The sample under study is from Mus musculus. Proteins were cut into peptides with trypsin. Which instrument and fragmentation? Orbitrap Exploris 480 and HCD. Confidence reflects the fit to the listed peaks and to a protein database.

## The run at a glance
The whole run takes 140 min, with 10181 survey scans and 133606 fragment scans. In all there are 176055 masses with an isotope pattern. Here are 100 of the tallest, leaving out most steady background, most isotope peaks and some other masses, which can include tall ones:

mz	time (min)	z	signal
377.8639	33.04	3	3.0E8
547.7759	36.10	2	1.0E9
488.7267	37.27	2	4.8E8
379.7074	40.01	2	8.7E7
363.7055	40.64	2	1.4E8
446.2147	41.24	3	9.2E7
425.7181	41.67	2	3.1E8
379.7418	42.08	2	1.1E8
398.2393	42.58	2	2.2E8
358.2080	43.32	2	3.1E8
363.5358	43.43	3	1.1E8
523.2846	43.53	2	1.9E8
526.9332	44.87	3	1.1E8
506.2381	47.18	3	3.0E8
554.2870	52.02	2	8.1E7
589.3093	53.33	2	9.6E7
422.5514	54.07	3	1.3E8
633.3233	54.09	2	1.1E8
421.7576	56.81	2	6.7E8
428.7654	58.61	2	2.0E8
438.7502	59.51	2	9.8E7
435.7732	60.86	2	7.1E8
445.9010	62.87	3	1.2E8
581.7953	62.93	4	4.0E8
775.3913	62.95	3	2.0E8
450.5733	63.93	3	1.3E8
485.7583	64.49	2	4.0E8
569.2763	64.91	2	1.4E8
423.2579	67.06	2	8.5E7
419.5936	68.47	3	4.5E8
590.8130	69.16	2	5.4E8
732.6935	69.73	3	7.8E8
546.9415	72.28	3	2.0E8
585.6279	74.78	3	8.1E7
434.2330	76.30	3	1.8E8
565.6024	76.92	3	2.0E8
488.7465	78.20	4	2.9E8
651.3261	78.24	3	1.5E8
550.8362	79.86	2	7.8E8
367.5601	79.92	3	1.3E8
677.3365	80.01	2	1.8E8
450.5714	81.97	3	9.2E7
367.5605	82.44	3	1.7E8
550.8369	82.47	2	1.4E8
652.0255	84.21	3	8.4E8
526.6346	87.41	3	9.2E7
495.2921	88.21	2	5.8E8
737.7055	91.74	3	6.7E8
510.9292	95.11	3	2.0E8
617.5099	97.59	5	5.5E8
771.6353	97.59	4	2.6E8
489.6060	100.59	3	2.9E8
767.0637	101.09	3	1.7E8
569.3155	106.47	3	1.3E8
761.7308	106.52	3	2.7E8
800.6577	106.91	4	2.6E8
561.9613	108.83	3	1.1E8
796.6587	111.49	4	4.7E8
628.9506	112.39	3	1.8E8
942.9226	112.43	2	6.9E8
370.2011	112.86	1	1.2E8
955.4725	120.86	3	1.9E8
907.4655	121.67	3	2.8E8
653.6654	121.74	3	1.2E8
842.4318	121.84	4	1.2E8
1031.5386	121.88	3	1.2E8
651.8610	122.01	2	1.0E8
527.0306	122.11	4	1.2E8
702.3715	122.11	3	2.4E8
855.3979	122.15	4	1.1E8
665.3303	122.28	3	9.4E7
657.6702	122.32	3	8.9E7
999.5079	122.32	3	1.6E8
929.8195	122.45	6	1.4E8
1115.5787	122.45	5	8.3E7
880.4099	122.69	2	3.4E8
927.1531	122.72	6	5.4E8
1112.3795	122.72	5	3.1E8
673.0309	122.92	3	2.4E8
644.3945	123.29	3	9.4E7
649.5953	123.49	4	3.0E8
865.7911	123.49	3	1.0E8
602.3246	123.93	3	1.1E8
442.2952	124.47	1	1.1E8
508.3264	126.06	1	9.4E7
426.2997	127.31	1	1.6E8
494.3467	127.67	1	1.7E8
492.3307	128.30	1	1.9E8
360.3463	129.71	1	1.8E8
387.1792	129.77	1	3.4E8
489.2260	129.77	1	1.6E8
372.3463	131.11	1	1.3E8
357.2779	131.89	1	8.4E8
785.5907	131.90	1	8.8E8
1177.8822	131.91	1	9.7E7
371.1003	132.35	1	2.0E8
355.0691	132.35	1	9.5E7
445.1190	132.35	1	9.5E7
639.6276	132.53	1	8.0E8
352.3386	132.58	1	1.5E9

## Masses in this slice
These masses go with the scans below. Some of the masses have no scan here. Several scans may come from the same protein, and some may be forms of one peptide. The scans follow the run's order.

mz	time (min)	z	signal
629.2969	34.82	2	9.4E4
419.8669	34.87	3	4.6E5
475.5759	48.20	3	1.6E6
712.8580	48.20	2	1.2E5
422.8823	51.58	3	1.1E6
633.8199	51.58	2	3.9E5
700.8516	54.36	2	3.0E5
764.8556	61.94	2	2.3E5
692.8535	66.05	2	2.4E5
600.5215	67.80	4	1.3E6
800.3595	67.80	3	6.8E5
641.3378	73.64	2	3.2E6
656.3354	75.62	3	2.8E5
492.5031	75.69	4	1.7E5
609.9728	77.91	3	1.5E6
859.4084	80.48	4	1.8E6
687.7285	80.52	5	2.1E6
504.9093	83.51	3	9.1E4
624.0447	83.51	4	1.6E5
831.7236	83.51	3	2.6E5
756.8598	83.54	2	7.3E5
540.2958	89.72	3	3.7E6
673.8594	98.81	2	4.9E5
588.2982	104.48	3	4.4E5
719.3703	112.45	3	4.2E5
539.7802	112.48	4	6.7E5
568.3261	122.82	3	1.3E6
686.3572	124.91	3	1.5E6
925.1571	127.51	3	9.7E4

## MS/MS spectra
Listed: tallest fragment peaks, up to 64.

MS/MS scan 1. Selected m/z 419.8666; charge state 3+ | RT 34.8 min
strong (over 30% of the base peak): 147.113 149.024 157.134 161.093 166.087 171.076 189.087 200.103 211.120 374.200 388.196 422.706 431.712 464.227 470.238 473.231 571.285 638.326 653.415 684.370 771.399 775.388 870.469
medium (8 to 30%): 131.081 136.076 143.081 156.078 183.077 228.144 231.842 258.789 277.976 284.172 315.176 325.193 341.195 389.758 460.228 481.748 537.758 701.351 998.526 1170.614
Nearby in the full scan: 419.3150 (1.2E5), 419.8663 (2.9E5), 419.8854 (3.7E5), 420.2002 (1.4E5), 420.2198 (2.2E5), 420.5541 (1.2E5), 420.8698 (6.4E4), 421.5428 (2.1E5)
Labelled peaks: {"y1 +F": 166.087, "b2 +AR": 228.144, "b3 +P": 325.193, "b6 +PSE": 638.326, "b7 +H": 775.388, "b7++": 388.196, "b8++ +S": 431.712, "b2-NH3": 211.120, "b8-H2O++": 422.706, "b9-H2O++": 473.231, "b10-H2O++": 537.758}
Suggested sequence: ARPPSEHSTEF - 0.99
From: Unconventional myosin-If (Myo1f, P70248)

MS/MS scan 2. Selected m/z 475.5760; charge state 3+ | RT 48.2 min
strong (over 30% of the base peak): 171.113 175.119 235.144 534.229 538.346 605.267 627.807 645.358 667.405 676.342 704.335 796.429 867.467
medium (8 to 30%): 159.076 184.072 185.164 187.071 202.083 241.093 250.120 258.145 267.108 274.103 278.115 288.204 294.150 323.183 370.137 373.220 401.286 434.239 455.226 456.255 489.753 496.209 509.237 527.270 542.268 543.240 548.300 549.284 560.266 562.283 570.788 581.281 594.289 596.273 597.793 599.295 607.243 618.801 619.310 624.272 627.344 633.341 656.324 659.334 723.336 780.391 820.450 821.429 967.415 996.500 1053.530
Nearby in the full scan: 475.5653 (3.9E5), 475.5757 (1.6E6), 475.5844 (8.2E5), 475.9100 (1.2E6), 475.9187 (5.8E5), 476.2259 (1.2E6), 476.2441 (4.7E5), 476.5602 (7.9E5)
Labelled peaks: {"y1 +R": 175.119, "y2 +I": 288.204, "y3 +L": 401.286, "y4 +H": 538.346, "y6 +EE": 796.429, "y7 +A": 867.467, "y7++": 434.239, "y8 +E": 996.500, "y9 +G": 1053.530, "y9++": 527.270, "y10++ +S": 570.788, "y11++ +G": 599.295, "y12++ +G": 627.807, "b2 +AV": 171.113, "y8-H2O++": 489.753, "y12-H2O++": 618.801, "internal GE-CO": 159.076, "internal GGS-H2O": 184.072, "internal GE": 187.071, "internal GGS": 202.083, "internal EH": 267.108, "internal SGE": 274.103, "internal EEHL": 509.237}
Suggested sequence: AVGGSGEAEEHLIR - 0.99
From: Lymphocyte-specific protein 1 (Lsp1, P19973)

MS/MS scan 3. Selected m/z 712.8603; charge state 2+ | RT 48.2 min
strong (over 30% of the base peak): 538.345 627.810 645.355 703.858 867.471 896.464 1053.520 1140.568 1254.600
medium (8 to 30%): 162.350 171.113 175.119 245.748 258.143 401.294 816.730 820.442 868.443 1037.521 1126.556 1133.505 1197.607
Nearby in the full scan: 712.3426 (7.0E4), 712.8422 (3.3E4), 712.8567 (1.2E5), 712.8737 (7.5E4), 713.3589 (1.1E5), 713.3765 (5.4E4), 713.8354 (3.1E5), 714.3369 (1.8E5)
Same neutral mass as scan 2, at another charge and at about the same time. The peaks in common include scan 2's b2, y1, y3, y4, y7, y9 and y12++.
Labelled peaks: {"y1 +R": 175.119, "y3 +LI": 401.294, "y4 +H": 538.345, "y7 +AEE": 867.471, "y9 +GE": 1053.520, "y10 +S": 1140.568, "y11 +G": 1197.607, "y12 +G": 1254.600, "y12++": 627.810, "b2 +AV": 171.113, "parent-H2O++": 703.858}
Suggested sequence: AVGGSGEAEEHLIR - 0.99
From: Lymphocyte-specific protein 1 (Lsp1, P19973)

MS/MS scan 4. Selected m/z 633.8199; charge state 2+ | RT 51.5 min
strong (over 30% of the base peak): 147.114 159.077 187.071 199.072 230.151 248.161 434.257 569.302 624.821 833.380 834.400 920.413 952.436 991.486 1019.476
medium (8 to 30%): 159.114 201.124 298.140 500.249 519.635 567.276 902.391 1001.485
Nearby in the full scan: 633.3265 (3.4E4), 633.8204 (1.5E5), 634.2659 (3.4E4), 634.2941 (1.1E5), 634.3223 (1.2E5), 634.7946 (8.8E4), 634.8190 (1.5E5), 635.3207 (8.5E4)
Labelled peaks: {"y1 +K": 147.114, "y2 +T": 248.161, "y4 +SV": 434.257, "y10++": 569.302, "b4": 500.249, "b7 +FAD": 833.380, "b8 +S": 920.413, "b9 +V": 1019.476, "y2-H2O": 230.151, "b8-H2O": 902.391, "b9-H2O": 1001.485, "a9": 991.486, "parent-H2O++": 624.821, "internal AD-CO": 159.077, "internal AD": 187.071, "internal VT": 201.124}
Suggested sequence: ERVDFADSVTK - 0.99
From: Unconventional myosin-If (Myo1f, P70248)

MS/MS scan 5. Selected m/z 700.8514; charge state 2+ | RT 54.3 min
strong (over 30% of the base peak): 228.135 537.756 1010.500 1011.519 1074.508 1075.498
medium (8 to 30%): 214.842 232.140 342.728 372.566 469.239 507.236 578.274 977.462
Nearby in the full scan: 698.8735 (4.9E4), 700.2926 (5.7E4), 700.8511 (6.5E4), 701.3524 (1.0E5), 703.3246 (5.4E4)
Labelled peaks: {"y4": 507.236, "y5 +A": 578.274, "y10": 1074.508, "y10++": 537.756, "b2 +LN": 228.135, "y10-CH4SO": 1010.500}
Suggested sequence: LNVPDQGVAGM[Oxidation]QR - 0.90
From: Unconventional myosin-If (Myo1f, P70248)

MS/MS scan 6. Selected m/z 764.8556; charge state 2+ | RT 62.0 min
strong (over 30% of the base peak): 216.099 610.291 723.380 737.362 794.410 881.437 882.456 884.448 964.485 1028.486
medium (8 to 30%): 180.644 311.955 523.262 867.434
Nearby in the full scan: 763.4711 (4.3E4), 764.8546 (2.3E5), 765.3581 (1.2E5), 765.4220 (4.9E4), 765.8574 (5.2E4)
Labelled peaks: {"y4": 523.262, "y5 +S": 610.291, "y6 +L": 723.380, "y7 +A": 794.410, "y8 +S": 881.437, "y9 +M[Oxidation]": 1028.486, "b2 +TN": 216.099, "y9-CH4SO": 964.485}
Suggested sequence: TNADVM[Oxidation]SALSQGYR - 0.99
From: Tyrosine-protein kinase Lyn (Lyn, P25911)

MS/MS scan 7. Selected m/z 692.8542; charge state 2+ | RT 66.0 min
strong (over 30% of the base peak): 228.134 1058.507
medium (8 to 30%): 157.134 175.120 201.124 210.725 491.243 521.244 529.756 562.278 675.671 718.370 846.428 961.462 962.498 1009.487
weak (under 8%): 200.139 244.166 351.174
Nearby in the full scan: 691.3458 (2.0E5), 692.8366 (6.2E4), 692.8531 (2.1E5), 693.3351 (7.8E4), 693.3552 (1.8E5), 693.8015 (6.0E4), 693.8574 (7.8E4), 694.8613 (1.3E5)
Relative to scan 5, this peptide measures about 15.99 Da lighter. Shared peaks include scan 5's b2. Moved by the same mass, divided by the ion's charge: that scan's y4 to 491.243, y5 to 562.278, y10 to 1058.507, y10++ to 529.756.
Labelled peaks: {"y1 +R": 175.120, "y4 +GMQ": 491.243, "y5 +A": 562.278, "y7 +GV": 718.370, "y8 +Q": 846.428, "y9 +D": 961.462, "y10 +P": 1058.507, "y10++": 529.756, "b2 +LN": 228.134, "y7-NH3++": 351.174, "y10-NH3++": 521.244, "a2": 200.139}
Suggested sequence: LNVPDQGVAGMQR - 0.99
From: Unconventional myosin-If (Myo1f, P70248)

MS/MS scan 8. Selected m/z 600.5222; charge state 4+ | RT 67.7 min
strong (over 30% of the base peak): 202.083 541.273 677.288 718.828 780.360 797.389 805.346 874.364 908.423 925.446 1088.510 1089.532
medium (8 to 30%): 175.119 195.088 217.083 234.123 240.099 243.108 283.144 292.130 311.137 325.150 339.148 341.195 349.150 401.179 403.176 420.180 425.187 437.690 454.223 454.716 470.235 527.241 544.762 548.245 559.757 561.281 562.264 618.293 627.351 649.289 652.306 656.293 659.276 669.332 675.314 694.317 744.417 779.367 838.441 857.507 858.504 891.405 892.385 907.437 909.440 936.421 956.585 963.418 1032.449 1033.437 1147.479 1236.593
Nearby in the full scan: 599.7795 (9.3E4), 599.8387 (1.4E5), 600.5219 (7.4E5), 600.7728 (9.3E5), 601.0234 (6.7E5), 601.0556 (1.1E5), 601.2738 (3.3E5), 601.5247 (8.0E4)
Labelled peaks: {"y3 +GHK": 341.195, "y4 +E": 470.235, "y5 +A": 541.273, "y6 +Q": 669.332, "y7 +Q": 797.389, "y8 +Q": 925.446, "y9 +Y": 1088.510, "y9++": 544.762, "y10++ +F": 618.293, "y11++ +N": 675.314, "y12++ +S": 718.828, "b3 +DER": 401.179, "b4 +F": 548.245, "b5 +E": 677.288, "b5++": 339.148, "b6 +Q": 805.346, "b6++": 403.176, "b7 +S": 892.385, "b8 +A": 963.418, "y6-NH3": 652.306, "y7-NH3": 780.360, "y8-H2O": 907.437, "y8-NH3": 908.423, "y8-H2O++": 454.223, "y8-NH3++": 454.716, "b5-H2O": 659.276, "b7-H2O": 874.364, "b7-H2O++": 437.690, "a2": 217.083, "a5": 649.289, "internal GH": 195.088, "internal SN": 202.083, "internal FY-CO": 283.144, "internal YQ": 292.130, "internal FY": 311.137, "internal SNF": 349.150, "internal RFEQ": 561.281, "internal ERFE": 562.264}
Suggested sequence: DERFEQSASNFYQQQAEGHK - 0.99
From: Bridging integrator 2 (Bin2, D3Z6Q9)

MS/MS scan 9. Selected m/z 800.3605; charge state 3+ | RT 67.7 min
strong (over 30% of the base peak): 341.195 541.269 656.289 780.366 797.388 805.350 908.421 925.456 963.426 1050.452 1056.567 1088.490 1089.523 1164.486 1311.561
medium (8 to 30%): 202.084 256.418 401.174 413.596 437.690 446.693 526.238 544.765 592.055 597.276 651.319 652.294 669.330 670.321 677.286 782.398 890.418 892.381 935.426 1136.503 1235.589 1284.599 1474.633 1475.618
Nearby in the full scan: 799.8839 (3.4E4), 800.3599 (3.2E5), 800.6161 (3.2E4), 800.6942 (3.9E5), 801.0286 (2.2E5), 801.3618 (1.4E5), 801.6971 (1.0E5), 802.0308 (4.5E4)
Same neutral mass as scan 8, in a different charge state and at about the same time. Recurring here: scan 8's b8, y3, y5, y6, y7, y8, y9 and y9++.
Labelled peaks: {"y3 +GHK": 341.195, "y5 +AE": 541.269, "y6 +Q": 669.330, "y7 +Q": 797.388, "y8 +Q": 925.456, "y9 +Y": 1088.490, "y9++": 544.765, "y10 +F": 1235.589, "b3 +DER": 401.174, "b5 +FE": 677.286, "b6 +Q": 805.350, "b7 +S": 892.381, "b7++": 446.693, "b8 +A": 963.426, "b9 +S": 1050.452, "b10 +N": 1164.486, "b11 +F": 1311.561, "b11++": 656.289, "b12 +Y": 1474.633, "y6-H2O": 651.319, "y6-NH3": 652.294, "y7-NH3": 780.366, "y8-NH3": 908.421, "b7-H2O++": 437.690, "a8": 935.426, "a10": 1136.503, "internal SN": 202.084}
Suggested sequence: DERFEQSASNFYQQQAEGHK - 0.99
From: Bridging integrator 2 (Bin2, D3Z6Q9)

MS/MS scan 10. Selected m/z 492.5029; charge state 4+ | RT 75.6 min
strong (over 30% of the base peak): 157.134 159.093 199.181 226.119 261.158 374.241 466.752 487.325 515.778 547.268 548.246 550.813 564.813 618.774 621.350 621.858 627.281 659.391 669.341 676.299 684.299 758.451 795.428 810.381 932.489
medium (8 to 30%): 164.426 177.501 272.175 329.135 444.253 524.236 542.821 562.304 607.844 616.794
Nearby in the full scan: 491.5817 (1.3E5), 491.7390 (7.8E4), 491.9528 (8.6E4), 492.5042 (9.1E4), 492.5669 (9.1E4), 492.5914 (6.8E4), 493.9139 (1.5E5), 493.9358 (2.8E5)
Labelled peaks: {"y2 +NK": 261.158, "y3 +L": 374.241, "y4 +L": 487.325, "b8++": 548.246, "b10++ +AS": 627.281, "b11++ +N": 684.299, "b10-NH3++": 618.774}
Suggested sequence: KYEEMREEASNILLNK - 0.90
From: Unconventional myosin-If (Myo1f, P70248)

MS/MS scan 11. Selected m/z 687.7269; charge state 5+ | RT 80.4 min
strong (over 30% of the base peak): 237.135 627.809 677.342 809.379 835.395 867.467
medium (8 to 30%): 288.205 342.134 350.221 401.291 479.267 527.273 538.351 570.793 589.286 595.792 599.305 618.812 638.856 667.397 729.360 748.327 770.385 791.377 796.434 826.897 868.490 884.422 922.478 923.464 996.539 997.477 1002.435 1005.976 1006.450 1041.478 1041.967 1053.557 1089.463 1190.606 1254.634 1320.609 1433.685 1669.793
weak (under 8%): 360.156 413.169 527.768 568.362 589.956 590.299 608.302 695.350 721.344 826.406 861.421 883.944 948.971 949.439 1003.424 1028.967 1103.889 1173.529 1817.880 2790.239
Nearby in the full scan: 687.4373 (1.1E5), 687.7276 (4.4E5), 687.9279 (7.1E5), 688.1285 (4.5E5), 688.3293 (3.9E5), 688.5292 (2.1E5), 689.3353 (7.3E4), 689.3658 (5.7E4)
Against scan 2, this peptide measures about 2009.89 Da heavier. Recurring here: scan 2's y3, y4, y6, y7, y9++, y10++, y11++ and y12++.
Labelled peaks: {"y2 +IR": 288.205, "y3 +L": 401.291, "y4 +H": 538.351, "y5 +E": 667.397, "y6 +E": 796.434, "y7 +A": 867.467, "y9 +GE": 1053.557, "y9++": 527.273, "y10++ +S": 570.793, "y11++ +G": 599.305, "y12 +G": 1254.634, "y12++": 627.809, "y13++ +V": 677.342, "y15++ +DA": 770.385, "y17+++ +PE": 589.286, "b2 +VH": 237.135, "b3 +L": 350.221, "b4 +E": 479.267, "b5 +E": 608.302, "b6 +S": 695.350, "b7 +N": 809.379, "b8 +L": 922.478, "b12++": 729.360, "b14 +PD": 1669.793, "b14++": 835.395, "b17++ +PED": 1005.976, "b18++ +A": 1041.478, "y12-H2O++": 618.812, "b5-H2O": 590.299, "b7-H2O": 791.377, "b14-H2O++": 826.406, "b14-NH3++": 826.897, "internal EPD": 342.134, "internal PEDA": 413.169}
Suggested sequence: VHLEESNLSYREPDPEDAVGGSGEAEEHLIR - 0.99
From: Lymphocyte-specific protein 1 (Lsp1, P19973)

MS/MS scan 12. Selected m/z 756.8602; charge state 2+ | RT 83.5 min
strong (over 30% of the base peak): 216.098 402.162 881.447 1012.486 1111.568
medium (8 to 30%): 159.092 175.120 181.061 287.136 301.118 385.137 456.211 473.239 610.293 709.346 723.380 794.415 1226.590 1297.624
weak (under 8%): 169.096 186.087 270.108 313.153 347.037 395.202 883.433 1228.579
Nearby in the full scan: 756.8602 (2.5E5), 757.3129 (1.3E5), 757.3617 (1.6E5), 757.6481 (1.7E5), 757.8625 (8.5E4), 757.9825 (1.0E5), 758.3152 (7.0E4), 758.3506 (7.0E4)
Relative to scan 6, this peptide measures about 15.99 Da lighter. Recurring here: that scan's b2, y5, y6, y7 and y8. Moved by the same mass: scan 6's y9 to 1012.486.
Labelled peaks: {"y1 +R": 175.120, "y3 +GY": 395.202, "y5 +SQ": 610.293, "y6 +L": 723.380, "y7 +A": 794.415, "y8 +S": 881.447, "y9 +M": 1012.486, "y10 +V": 1111.568, "y11 +D": 1226.590, "y12 +A": 1297.624, "b2 +TN": 216.098, "b3 +A": 287.136, "b4 +D": 402.162, "b3-NH3": 270.108, "b4-NH3": 385.137, "internal NA": 186.087}
Suggested sequence: TNADVMSALSQGYR - 0.99
From: Tyrosine-protein kinase Lyn (Lyn, P25911)

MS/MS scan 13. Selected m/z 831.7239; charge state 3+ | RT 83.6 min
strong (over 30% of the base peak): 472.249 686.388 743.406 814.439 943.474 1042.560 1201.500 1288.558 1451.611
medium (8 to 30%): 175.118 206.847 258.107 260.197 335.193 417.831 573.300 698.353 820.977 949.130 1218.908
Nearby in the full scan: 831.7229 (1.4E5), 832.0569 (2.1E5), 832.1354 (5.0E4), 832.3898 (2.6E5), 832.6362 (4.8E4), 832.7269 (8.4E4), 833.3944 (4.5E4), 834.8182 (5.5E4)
Labelled peaks: {"y2 +LK": 260.197, "y6": 698.353, "y10": 1201.500, "y11 +S": 1288.558, "y12 +Y": 1451.611, "b4": 472.249, "b5 +T": 573.300, "b6 +L": 686.388, "b7 +Q": 814.439, "b8 +E": 943.474, "b9 +V": 1042.560, "internal QE": 258.107}
Suggested sequence: RVSETLQEVYSSDWDGHEDLK - 0.99
From: Bridging integrator 2 (Bin2, D3Z6Q9)

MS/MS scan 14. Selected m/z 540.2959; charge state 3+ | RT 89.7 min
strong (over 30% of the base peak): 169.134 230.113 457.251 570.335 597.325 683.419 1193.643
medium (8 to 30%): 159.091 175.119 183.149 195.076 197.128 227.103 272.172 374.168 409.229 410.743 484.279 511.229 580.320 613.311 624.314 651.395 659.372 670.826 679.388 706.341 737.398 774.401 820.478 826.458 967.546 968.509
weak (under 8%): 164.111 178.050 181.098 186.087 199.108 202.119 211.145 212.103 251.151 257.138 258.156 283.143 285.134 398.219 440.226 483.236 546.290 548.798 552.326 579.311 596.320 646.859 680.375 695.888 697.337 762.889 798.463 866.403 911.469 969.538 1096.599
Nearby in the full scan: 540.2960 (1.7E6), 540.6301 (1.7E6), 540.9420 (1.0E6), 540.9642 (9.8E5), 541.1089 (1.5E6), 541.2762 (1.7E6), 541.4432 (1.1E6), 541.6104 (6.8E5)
Labelled peaks: {"y1 +R": 175.119, "y4 +PGQ": 457.251, "y5 +L": 570.335, "y6 +L": 683.419, "y7 +H": 820.478, "y7++": 410.743, "y8 +F": 967.546, "y8++": 484.279, "y9 +E": 1096.599, "y9++": 548.798, "y10 +P": 1193.643, "y10++": 597.325, "y11++ +V": 646.859, "b2 +TQ": 230.113, "y4-NH3": 440.226, "b2-H2O": 212.103, "a2": 202.119, "internal PV-CO": 169.134, "internal LP-CO": 183.149, "internal GQ": 186.087, "internal PV": 197.128, "internal PE-CO": 199.108, "internal LP": 211.145, "internal PE": 227.103, "internal HL": 251.151, "internal FH-CO": 257.138, "internal FH": 285.134, "internal PEF": 374.168, "internal FHL": 398.219, "internal PEFH": 511.229, "internal PEFHL": 624.314, "internal PEFHLL": 737.398}
Suggested sequence: TQPVPEFHLLPGQR - 0.99
From: a variant or close relative of Tyrosine-protein kinase Lyn (Lyn, P25911)

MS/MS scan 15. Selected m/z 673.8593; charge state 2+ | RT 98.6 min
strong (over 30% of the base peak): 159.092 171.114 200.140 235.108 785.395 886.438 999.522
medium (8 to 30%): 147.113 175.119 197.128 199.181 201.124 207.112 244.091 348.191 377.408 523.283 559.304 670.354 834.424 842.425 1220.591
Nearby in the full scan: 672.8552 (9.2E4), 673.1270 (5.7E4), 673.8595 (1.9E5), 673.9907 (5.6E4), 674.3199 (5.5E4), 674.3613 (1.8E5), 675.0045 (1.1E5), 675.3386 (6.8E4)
Labelled peaks: {"y1 +R": 175.119, "y4 +TWP": 559.304, "y6 +PE": 785.395, "y7 +T": 886.438, "y8 +L": 999.522, "b2 +YA": 235.108, "b3 +I": 348.191, "a2": 207.112, "Imm-W": 159.092}
Suggested sequence: YAILTPETWPR - 0.99
From: Unconventional myosin-If (Myo1f, P70248)

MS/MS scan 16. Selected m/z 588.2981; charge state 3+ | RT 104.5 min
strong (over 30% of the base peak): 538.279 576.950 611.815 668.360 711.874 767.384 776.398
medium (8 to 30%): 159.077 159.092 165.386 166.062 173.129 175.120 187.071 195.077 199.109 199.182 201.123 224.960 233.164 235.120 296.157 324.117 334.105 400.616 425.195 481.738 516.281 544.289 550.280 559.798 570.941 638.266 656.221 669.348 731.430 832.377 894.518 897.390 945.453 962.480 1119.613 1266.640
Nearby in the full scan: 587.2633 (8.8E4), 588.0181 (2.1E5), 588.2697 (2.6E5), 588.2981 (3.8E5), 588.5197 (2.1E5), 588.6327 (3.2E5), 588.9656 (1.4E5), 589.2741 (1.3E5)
Labelled peaks: {"y1 +R": 175.120, "y4++ +MRE": 296.157, "y6++ +EE": 425.195, "y7 +L": 962.480, "y7++": 481.738, "y8++ +L": 538.279, "y9++ +F": 611.815, "y10++ +L": 668.360, "y11++ +S": 711.874, "y12++ +E": 776.398, "y13+++ +P": 550.280, "y6-NH3": 832.377, "y7-NH3": 945.453, "y12-H2O++": 767.384, "b2-NH3": 195.077, "b3-NH3": 324.117, "internal SL-CO": 173.129, "internal SL": 201.123}
Suggested sequence: NPESLFLLEEMRER - 0.99
From: Unconventional myosin-If (Myo1f, P70248)

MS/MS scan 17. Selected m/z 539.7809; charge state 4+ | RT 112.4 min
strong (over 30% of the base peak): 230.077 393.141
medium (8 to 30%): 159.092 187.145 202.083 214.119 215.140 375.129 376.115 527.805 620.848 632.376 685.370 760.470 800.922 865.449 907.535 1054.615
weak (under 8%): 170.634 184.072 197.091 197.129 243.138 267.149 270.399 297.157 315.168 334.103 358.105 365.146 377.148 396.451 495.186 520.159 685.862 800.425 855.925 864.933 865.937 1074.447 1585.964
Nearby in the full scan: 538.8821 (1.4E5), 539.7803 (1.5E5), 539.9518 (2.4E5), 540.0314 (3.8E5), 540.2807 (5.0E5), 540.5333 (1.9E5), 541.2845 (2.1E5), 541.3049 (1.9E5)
Labelled peaks: {"y5": 632.376, "y6 +K": 760.470, "y7 +F": 907.535, "y8 +F": 1054.615, "y8++": 527.805, "y9++ +W": 620.848, "y10++ +E": 685.370, "y12++ +TE": 800.425, "y13++ +E": 864.933, "b2 +VN": 214.119, "b3 +T": 315.168, "y13-H2O++": 855.925, "b2-NH3": 197.091, "b3-H2O": 297.157, "Imm-W": 159.092, "y12++ 13C": 800.922}
Suggested sequence: VNTLETEEWFFKDITRK - 0.99
From: Tyrosine-protein kinase Lyn (Lyn, P25911)

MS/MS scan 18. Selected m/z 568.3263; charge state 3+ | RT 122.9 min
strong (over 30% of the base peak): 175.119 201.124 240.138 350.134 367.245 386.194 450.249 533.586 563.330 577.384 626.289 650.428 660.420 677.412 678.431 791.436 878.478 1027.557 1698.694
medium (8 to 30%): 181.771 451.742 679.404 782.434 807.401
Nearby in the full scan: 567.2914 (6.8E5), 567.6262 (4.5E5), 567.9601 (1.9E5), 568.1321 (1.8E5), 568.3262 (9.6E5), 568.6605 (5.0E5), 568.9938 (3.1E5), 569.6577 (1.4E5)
Labelled peaks: {"y1 +R": 175.119, "y3 +QF": 450.249, "y4 +L": 563.330, "y6 +DL": 791.436, "y7 +S": 878.478, "b3 +RPL": 367.245, "b5 +PL": 577.384, "b6 +T": 678.431, "b9 +FSD": 1027.557, "b6-H2O": 660.420, "internal FSD": 350.134}
Suggested sequence: RPLPLTFSDLLQFR - 0.99
From: a variant or close relative of Unconventional myosin-If (Myo1f, P70248)

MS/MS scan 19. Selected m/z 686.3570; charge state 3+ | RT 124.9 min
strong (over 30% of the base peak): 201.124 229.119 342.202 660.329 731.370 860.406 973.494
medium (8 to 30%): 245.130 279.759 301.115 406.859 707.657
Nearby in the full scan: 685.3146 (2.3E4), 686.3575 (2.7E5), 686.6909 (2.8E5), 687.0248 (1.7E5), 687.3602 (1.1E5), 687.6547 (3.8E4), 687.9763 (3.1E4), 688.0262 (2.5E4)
Labelled peaks: {"y5": 660.329, "y6 +A": 731.370, "y7 +E": 860.406, "y8 +I": 973.494, "b2 +DI": 229.119, "b3 +L": 342.202, "a2": 201.124, "internal GNE": 301.115}
Suggested sequence: DILMVVGNEIIEAPMAWR - 0.90
From: Glycine amidinotransferase, mitochondrial (Gatm, Q9D964)

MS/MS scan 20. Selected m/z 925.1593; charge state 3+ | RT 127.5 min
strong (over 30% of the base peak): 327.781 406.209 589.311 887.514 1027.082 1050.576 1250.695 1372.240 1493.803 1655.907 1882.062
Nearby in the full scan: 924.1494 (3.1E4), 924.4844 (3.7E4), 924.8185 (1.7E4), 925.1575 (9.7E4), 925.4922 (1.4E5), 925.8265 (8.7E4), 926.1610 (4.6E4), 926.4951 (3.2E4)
Labelled peaks: {"y5": 589.311, "y8 +GKI": 887.514, "y9 +Y": 1050.576, "y11 +VT": 1250.695, "y16": 1882.062}
Suggested sequence: SDVWSFGILLYEIVTYGKIPYPGR - 0.90
From: Tyrosine-protein kinase Lyn (Lyn, P25911)

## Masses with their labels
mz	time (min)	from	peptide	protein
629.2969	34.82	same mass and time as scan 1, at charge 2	ARPPSEHSTEF	Myo1f
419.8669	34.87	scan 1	ARPPSEHSTEF	Myo1f
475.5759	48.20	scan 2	AVGGSGEAEEHLIR	Lsp1
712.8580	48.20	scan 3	AVGGSGEAEEHLIR	Lsp1
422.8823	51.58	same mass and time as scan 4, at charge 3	ERVDFADSVTK	Myo1f
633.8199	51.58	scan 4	ERVDFADSVTK	Myo1f
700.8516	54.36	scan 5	LNVPDQGVAGM[Oxidation]QR	Myo1f
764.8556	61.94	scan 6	TNADVM[Oxidation]SALSQGYR	Lyn
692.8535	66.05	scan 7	LNVPDQGVAGMQR	Myo1f
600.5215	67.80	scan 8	DERFEQSASNFYQQQAEGHK	Bin2
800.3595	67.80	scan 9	DERFEQSASNFYQQQAEGHK	Bin2
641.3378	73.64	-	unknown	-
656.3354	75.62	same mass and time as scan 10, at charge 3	KYEEMREEASNILLNK	Myo1f
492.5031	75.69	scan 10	KYEEMREEASNILLNK	Myo1f
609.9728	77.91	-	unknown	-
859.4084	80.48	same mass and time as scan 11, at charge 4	VHLEESNLSYREPDPEDAVGGSGEAEEHLIR	Lsp1
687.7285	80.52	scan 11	VHLEESNLSYREPDPEDAVGGSGEAEEHLIR	Lsp1
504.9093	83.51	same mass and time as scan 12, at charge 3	TNADVMSALSQGYR	Lyn
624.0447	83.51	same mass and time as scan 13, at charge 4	RVSETLQEVYSSDWDGHEDLK	Bin2
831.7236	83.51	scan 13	RVSETLQEVYSSDWDGHEDLK	Bin2
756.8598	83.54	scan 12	TNADVMSALSQGYR	Lyn
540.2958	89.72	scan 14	TQPVPEFHLLPGQR	a variant or close relative of Lyn
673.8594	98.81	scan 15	YAILTPETWPR	Myo1f
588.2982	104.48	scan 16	NPESLFLLEEMRER	Myo1f
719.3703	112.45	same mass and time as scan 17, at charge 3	VNTLETEEWFFKDITRK	Lyn
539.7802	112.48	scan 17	VNTLETEEWFFKDITRK	Lyn
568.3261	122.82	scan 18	RPLPLTFSDLLQFR	a variant or close relative of Myo1f
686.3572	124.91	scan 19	DILMVVGNEIIEAPMAWR	Gatm
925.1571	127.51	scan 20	SDVWSFGILLYEIVTYGKIPYPGR	Lyn

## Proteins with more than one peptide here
- Scans 1, 4, 5, 7, 10, 15, 16 and 18: 7 peptides of Unconventional myosin-If (Myo1f, P70248) or of its close relatives.
- Scans 2, 3 and 11: 2 peptides of Lymphocyte-specific protein 1 (Lsp1, P19973). These scans cover residues 131-161 of its 330 residues.
- Scans 6, 12, 14, 17 and 20: 4 peptides of Tyrosine-protein kinase Lyn (Lyn, P25911) or of its close relatives.
- Scans 8, 9 and 13: 2 peptides of Bridging integrator 2 (Bin2, D3Z6Q9). These scans cover residues 40-59 and 80-100 of its 489 residues.